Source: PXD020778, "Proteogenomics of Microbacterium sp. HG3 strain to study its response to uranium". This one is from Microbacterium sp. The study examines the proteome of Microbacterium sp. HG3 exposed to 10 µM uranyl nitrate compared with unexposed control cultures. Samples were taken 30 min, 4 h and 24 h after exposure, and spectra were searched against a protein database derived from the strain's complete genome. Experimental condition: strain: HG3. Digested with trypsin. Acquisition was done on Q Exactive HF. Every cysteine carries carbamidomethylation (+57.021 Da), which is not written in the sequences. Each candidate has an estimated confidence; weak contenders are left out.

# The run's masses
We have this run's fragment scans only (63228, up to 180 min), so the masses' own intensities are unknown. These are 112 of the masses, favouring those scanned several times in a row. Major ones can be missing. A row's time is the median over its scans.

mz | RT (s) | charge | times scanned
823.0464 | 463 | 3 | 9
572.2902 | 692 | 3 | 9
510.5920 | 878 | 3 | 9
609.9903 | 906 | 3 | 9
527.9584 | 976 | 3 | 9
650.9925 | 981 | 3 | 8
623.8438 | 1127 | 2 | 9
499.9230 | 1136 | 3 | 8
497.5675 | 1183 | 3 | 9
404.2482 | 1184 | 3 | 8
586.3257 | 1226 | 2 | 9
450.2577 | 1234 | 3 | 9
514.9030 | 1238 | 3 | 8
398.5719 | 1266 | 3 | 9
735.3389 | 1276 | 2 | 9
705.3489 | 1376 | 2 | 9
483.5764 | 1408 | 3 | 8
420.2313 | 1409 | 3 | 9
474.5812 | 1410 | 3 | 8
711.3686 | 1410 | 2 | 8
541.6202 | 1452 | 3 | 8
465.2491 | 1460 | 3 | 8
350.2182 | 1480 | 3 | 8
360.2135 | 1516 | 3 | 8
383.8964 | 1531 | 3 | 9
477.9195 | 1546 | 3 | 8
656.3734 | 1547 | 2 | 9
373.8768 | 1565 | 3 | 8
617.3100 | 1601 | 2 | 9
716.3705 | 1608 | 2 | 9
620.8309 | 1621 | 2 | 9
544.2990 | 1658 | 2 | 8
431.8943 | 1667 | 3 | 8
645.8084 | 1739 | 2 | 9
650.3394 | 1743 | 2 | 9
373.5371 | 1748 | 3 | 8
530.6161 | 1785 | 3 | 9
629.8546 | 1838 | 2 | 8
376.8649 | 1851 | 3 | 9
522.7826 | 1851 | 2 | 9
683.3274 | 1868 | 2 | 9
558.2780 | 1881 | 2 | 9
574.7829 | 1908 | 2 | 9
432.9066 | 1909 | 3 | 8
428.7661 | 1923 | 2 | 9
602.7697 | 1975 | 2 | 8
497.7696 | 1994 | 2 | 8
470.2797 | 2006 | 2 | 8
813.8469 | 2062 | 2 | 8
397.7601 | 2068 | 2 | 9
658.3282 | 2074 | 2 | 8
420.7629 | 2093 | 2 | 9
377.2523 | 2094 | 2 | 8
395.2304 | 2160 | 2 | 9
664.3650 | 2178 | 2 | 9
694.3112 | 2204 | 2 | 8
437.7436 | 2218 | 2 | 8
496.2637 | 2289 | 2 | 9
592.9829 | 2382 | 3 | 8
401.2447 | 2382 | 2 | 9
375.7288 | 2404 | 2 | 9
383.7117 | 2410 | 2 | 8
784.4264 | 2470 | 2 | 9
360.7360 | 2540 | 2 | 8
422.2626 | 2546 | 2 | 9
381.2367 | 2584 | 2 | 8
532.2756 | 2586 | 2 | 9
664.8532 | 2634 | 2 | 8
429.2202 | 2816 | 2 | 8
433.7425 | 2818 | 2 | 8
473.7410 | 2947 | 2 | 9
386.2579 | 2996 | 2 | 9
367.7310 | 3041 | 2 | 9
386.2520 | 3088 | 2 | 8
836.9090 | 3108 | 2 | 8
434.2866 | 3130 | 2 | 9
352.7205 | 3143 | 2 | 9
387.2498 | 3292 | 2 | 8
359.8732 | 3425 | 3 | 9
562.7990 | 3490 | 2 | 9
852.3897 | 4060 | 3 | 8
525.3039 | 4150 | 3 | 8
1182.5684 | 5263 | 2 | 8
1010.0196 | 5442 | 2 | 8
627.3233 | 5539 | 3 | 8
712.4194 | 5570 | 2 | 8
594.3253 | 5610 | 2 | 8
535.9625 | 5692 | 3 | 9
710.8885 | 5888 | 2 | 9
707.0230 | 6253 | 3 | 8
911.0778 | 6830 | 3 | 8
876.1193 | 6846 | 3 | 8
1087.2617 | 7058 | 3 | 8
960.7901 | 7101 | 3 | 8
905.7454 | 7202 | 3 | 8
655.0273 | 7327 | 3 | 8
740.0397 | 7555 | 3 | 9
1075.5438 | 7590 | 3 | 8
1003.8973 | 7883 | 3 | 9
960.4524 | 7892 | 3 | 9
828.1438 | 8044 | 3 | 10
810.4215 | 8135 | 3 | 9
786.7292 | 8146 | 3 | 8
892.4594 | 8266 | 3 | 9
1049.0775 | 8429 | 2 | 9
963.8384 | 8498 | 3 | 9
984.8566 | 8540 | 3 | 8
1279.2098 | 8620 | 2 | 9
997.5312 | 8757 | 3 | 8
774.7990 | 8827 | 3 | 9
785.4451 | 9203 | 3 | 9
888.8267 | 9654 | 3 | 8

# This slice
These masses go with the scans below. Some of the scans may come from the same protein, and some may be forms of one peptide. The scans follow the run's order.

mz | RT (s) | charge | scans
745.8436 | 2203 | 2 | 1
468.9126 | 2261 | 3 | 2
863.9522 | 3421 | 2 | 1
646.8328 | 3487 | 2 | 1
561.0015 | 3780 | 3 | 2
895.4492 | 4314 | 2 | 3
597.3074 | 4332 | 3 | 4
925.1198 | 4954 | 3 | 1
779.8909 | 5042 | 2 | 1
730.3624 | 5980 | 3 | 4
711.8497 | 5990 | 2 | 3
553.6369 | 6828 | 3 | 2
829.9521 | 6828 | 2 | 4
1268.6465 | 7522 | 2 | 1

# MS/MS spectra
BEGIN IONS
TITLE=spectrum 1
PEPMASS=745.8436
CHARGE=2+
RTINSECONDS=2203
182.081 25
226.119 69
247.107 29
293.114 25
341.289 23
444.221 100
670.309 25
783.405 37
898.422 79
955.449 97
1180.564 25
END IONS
Best match: RSAEPELDGPQEY (confidence 0.99)
Labelled peaks:
182.081	y1
444.221	b4
670.309	b6
783.405	b7
898.422	b8
955.449	b9
1180.564	b11
293.114	y2-H2O
226.119	internal PQ

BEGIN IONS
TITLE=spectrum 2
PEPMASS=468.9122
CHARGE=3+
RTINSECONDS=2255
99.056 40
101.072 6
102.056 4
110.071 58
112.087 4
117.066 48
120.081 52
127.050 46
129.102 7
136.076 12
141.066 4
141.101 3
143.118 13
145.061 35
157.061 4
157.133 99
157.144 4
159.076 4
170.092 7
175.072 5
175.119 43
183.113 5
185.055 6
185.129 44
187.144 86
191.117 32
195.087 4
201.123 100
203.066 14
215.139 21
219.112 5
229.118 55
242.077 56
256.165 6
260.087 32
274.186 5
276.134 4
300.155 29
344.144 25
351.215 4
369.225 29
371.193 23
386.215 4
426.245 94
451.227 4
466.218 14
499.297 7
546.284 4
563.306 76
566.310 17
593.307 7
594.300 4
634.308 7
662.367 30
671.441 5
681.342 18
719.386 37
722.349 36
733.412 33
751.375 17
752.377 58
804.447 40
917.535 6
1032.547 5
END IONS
Best match: GSDLDLAAVHGPPR (confidence 0.99)
Labelled peaks:
175.119	y1
369.225	y3
426.245	y4
563.306	y5
662.367	y6
733.412	y7
804.447	y8
917.535	y9
145.061	b2
260.087	b3
351.215	y3-H2O
546.284	y5-NH3
127.050	b2-H2O
242.077	b3-H2O
117.066	a2
256.165	internal LAA
300.155	internal DLA
344.144	internal DLD
371.193	internal DLAA
110.071	Imm-H
112.087	Imm-R-NH3

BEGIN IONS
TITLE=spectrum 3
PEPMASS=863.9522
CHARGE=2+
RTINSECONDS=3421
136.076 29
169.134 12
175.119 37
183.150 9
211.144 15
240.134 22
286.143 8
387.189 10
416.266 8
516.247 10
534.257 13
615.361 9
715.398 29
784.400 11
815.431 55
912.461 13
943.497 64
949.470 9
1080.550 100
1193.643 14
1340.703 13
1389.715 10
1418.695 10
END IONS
Best match: GSLEFLHQAEAQAAVR (confidence 0.90)
Labelled peaks:
175.119	y1
416.266	y4
615.361	y6
815.431	y8
943.497	y9
1080.550	y10
1193.643	y11
1340.703	y12
387.189	b4
534.257	b5
784.400	b7
912.461	b8
240.134	b3-H2O
516.247	b5-H2O

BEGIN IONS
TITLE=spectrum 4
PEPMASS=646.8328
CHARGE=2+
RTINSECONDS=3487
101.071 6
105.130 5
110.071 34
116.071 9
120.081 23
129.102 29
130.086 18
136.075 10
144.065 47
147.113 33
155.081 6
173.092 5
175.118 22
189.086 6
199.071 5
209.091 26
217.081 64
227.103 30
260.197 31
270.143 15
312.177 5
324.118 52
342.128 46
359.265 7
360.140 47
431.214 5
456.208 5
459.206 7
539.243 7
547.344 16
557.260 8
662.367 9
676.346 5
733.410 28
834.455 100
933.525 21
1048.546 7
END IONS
Best match: [Acetyl]-TTDVTADTSVIK (confidence 0.99)
Labelled peaks:
147.113	y1
260.197	y2
359.265	y3
547.344	y5
662.367	y6
733.410	y7
834.455	y8
933.525	y9
1048.546	y10
144.065	b1
360.140	b3
459.206	b4
129.102	y1-H2O
130.086	y1-NH3
227.103	b2-H2O
342.128	b3-H2O
116.071	a1
431.214	a4
155.081	internal TA-H2O
173.092	internal TA
189.086	internal TS
199.071	internal TD-H2O
217.081	internal TD

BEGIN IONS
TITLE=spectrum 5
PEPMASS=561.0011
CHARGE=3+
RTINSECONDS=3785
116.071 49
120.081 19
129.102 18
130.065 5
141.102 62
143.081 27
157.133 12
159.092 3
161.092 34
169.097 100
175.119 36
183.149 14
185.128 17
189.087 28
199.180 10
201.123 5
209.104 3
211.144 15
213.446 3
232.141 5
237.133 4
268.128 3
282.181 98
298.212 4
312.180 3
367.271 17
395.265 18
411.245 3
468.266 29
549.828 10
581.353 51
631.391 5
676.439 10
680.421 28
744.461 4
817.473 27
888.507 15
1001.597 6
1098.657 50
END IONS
Best match: STPALLPLAHVIGVHR (confidence 0.99)
Labelled peaks:
175.119	y1
312.180	y2
411.245	y3
468.266	y4
581.353	y5
680.421	y6
817.473	y7
888.507	y8
1098.657	y10
549.828	y10(2+)
189.087	b2
1001.597	b10
268.128	b3-H2O
161.092	a2
282.181	internal PAL
298.212	internal ALL
395.265	internal PALL
631.391	internal PLAHVI

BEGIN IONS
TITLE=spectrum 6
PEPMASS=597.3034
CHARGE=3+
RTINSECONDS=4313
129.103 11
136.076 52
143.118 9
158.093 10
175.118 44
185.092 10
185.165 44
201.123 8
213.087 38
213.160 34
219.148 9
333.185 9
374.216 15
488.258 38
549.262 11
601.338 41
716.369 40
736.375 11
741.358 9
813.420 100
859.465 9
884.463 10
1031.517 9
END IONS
Best match: IVIGCDTFAPDINGAAR (confidence 0.99)
Labelled peaks:
175.118	y1
374.216	y4
488.258	y5
601.338	y6
716.369	y7
813.420	y8
884.463	y9
1031.517	y10
213.160	b2
158.093	y1-NH3
741.358	b7-H2O
185.165	a2
185.092	internal PD-CO
213.087	internal PD

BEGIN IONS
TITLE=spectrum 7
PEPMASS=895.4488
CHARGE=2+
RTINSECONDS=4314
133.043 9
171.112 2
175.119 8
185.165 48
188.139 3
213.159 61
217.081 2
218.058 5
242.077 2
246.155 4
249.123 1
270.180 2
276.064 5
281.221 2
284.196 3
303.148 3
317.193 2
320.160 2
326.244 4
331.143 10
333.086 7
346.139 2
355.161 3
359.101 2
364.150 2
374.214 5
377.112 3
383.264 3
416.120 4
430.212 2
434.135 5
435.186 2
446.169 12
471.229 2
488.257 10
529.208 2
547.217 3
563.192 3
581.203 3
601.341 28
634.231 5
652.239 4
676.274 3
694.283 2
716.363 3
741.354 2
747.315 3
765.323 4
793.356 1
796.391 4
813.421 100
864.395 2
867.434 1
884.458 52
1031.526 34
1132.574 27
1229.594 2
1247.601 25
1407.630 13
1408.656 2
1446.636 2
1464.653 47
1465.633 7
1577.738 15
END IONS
Same neutral mass as scan 6, in a different charge state and at about the same time. Shared peaks include scan 6's y1, y4, y5, y6, y7, y8, y9 and y10.
Best match: IVIGCDTFAPDINGAAR (confidence 0.99)
Labelled peaks:
175.119	y1
246.155	y2
317.193	y3
374.214	y4
488.257	y5
601.341	y6
716.363	y7
813.421	y8
884.458	y9
1031.526	y10
1132.574	y11
1247.601	y12
1407.630	y13
1464.653	y14
1577.738	y15
213.159	b2
326.244	b3
383.264	b4
471.229	y5-NH3
796.391	y8-NH3
867.434	y9-NH3
1229.594	y12-H2O
1446.636	y14-H2O
741.354	b7-H2O
185.165	a2
171.112	internal IG
217.081	internal DT
218.058	internal GC
249.123	internal TF
270.180	internal VIG
276.064	internal CD
320.160	internal TFA
331.143	internal IGC
333.086	internal GCD
346.139	internal DTF-H2O
359.101	internal CDT-H2O
364.150	internal DTF
377.112	internal CDT
430.212	internal VIGC
434.135	internal GCDT
435.186	internal DTFA
446.169	internal IGCD
133.043	Imm-C(cam)

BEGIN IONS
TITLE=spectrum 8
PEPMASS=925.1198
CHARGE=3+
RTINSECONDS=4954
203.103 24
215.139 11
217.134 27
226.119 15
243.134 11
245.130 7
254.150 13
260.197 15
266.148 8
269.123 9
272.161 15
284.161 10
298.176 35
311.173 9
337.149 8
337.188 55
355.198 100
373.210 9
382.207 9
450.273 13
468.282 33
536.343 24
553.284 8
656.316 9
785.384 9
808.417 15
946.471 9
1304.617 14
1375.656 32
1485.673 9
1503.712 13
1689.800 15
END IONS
Best match: AVTTIEPAGPFWQAEEEHQ[Deamidated]DYLIK (confidence 0.80); something unlisted (confidence 0.20)
Labelled peaks:
260.197	y2
536.343	y4
1304.617	y10
1375.656	y11
1503.712	y12
1689.800	y13
272.161	b3
373.210	b4
382.207	y6-NH3(2+)
1485.673	y12-H2O
254.150	b3-H2O
355.198	b4-H2O
468.282	b5-H2O
203.103	internal TT
215.139	internal TI
217.134	internal PF-CO
226.119	internal PAG
243.134	internal IE
245.130	internal PF

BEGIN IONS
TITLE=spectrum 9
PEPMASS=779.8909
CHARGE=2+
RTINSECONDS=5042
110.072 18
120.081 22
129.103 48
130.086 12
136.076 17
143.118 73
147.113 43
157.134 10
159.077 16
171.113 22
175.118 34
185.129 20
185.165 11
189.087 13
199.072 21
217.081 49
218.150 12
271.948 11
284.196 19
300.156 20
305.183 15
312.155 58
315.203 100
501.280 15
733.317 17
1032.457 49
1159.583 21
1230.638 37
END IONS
Best match: DTIADVDASGLWPAK (confidence 0.80); DTIADVDASGIWPAK (confidence 0.10)
Leucine and isoleucine cannot be told apart here.
Labelled peaks, assuming the first:
147.113	y1
218.150	y2
315.203	y3
501.280	y4
217.081	b2
129.103	y1-H2O
130.086	y1-NH3
199.072	b2-H2O
312.155	b3-H2O
189.087	a2
143.118	internal GL-CO
157.134	internal IA-CO
159.077	internal AS
171.113	internal GL
185.129	internal IA
300.156	internal IAD

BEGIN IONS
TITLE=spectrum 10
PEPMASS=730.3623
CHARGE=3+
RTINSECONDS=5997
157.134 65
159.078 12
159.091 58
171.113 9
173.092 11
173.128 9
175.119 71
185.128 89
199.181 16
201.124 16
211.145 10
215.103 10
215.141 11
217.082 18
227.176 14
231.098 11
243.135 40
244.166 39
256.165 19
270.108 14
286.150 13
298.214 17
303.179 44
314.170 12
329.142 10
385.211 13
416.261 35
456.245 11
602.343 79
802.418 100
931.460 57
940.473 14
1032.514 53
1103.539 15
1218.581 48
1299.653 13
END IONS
Best match: ALLEAASSEVDATEAEWLQR (confidence 0.99)
Labelled peaks:
175.119	y1
303.179	y2
416.261	y3
602.343	y4
802.418	y6
931.460	y7
1032.514	y8
1103.539	y9
1218.581	y10
185.128	b2
298.214	b3
286.150	y2-NH3
1299.653	y11-H2O
157.134	a2
159.078	internal AS
173.092	internal AT
199.181	internal LL-CO
215.103	internal VD
215.141	internal LE-CO
217.082	internal SE
227.176	internal LL
231.098	internal TE
243.135	internal LE
314.170	internal LEA
385.211	internal LEAA
159.091	Imm-W

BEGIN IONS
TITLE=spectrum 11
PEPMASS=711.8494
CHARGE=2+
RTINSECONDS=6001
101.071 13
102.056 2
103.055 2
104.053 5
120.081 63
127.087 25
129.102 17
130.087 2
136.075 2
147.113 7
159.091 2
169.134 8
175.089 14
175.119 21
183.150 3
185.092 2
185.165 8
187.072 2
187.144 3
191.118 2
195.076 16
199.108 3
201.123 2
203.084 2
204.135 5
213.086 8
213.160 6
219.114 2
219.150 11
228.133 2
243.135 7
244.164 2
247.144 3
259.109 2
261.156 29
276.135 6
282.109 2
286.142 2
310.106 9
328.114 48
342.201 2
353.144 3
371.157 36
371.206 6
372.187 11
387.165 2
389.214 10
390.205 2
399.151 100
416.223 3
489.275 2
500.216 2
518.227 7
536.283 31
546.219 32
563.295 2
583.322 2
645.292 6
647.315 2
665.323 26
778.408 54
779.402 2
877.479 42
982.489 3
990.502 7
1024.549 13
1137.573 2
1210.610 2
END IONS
Best match: [Gln->pyro-Glu]-QTDAFVLEFQGGK (confidence 0.99)
Labelled peaks:
147.113	y1
204.135	y2
261.156	y3
389.214	y4
536.283	y5
665.323	y6
778.408	y7
877.479	y8
1024.549	y9
1210.610	y11
213.086	b2
328.114	b3
399.151	b4
546.219	b5
645.292	b6
129.102	y1-H2O
130.087	y1-NH3
371.206	y4-H2O
372.187	y4-NH3
647.315	y6-H2O
195.076	b2-H2O
310.106	b3-H2O
185.092	a2
371.157	a4
518.227	a5
185.165	internal VL-CO
187.072	internal DA
191.118	internal AF-CO
213.160	internal VL
219.114	internal AF
219.150	internal FV-CO
243.135	internal LE
247.144	internal FV
276.135	internal FQ
342.201	internal VLE
390.205	internal LEF
101.071	Imm-Q
102.056	Imm-E
120.081	Imm-F

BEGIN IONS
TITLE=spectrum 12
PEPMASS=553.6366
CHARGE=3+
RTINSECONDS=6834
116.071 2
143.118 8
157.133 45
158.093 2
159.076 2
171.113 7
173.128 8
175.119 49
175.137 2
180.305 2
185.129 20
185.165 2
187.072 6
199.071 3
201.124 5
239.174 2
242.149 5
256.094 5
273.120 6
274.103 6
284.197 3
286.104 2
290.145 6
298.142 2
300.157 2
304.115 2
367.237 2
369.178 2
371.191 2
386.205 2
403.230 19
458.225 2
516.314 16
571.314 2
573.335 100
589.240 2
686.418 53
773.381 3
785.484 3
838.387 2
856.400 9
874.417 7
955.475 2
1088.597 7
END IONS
Best match: ALGESLSDTVLGLIDR (confidence 0.99)
Labelled peaks:
175.119	y1
290.145	y2
403.230	y3
516.314	y4
573.335	y5
686.418	y6
785.484	y7
1088.597	y10
185.129	b2
242.149	b3
371.191	b4
458.225	b5
571.314	b6
874.417	b9
158.093	y1-NH3
273.120	y2-NH3
386.205	y3-NH3
856.400	b9-H2O
955.475	b10-H2O
157.133	a2
143.118	internal LG-CO
159.076	internal GE-CO
171.113	internal LG
173.128	internal SL-CO
187.072	internal GE
201.124	internal SL
256.094	internal GES-H2O
274.103	internal GES
284.197	internal LGL
286.104	internal SDT-H2O
300.157	internal LGE
304.115	internal SDT

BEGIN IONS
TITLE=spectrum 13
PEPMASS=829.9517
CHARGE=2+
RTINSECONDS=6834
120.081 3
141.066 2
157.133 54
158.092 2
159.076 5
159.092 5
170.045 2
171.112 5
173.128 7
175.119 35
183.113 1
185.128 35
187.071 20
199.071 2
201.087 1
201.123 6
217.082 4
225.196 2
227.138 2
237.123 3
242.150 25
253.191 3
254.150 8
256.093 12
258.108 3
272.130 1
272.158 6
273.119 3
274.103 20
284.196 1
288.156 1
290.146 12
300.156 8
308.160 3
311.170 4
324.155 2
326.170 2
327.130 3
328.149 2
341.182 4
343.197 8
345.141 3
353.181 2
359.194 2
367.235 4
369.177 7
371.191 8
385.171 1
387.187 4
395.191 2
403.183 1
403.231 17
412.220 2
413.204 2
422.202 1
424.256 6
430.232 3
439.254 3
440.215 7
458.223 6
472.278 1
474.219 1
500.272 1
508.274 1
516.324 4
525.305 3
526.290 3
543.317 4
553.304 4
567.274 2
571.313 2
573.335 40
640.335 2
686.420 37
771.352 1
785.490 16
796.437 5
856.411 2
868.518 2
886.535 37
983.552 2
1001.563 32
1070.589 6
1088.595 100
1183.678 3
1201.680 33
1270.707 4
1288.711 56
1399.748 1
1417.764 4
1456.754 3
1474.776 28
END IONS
The same neutral mass as scan 12, in a different charge state and at about the same time. Recurring here: scan 12's b6, y1, y2, y3, y5, y6, y7 and y10.
Best match: ALGESLSDTVLGLIDR (confidence 0.99)
Labelled peaks:
175.119	y1
290.146	y2
403.231	y3
573.335	y5
686.420	y6
785.490	y7
886.535	y8
1001.563	y9
1088.595	y10
1201.680	y11
1288.711	y12
1417.764	y13
1474.776	y14
185.128	b2
242.150	b3
371.191	b4
458.223	b5
571.313	b6
158.092	y1-NH3
273.119	y2-NH3
868.518	y8-H2O
983.552	y9-H2O
1070.589	y10-H2O
1183.678	y11-H2O
1270.707	y12-H2O
1399.748	y13-H2O
1456.754	y14-H2O
353.181	b4-H2O
440.215	b5-H2O
640.335	b7-H2O
856.411	b9-H2O
157.133	a2
343.197	a4
430.232	a5
543.317	a6
159.076	internal GE-CO
171.112	internal LG
173.128	internal SL-CO
183.113	internal SL-H2O
187.071	internal GE
199.071	internal ES-H2O
201.123	internal SL
217.082	internal ES
256.093	internal GES-H2O
274.103	internal GES
284.196	internal LGL
288.156	internal SLS
300.156	internal LGE
387.187	internal LGES
403.183	internal SLSD

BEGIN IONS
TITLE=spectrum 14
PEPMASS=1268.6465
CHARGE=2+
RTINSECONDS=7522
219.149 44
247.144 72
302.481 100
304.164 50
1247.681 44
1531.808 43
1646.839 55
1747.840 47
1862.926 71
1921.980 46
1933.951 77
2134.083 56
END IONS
Best match: not identified

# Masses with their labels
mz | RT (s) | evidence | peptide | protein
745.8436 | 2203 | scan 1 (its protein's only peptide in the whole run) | RSAEPELDGPQEY | Pyridoxamine 5'-phosphate oxidase (A0A4Y4B1Q8) (rests on one peptide)
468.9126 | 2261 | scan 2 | GSDLDLAAVHGPPR | -
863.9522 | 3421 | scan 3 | GSLEFLHQAEAQAAVR | -
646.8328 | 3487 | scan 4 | [Acetyl]-TTDVTADTSVIK | -
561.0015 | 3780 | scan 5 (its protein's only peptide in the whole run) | STPALLPLAHVIGVHR | moaC (rests on one peptide)
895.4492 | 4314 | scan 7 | IVIGCDTFAPDINGAAR | -
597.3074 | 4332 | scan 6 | IVIGCDTFAPDINGAAR | -
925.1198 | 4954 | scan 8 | AVTTIEPAGPFWQAEEEHQ[Deamidated]DYLIK (uncertain) | msrA, if the peptide is right
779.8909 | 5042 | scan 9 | DTIADVDASGLWPAK (I or L uncertain) | msrA
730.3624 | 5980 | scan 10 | ALLEAASSEVDATEAEWLQR | -
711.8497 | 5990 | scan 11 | [Gln->pyro-Glu]-QTDAFVLEFQGGK | -
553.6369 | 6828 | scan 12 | ALGESLSDTVLGLIDR | -
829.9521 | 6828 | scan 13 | ALGESLSDTVLGLIDR | -
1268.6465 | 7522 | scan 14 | unlabelled | -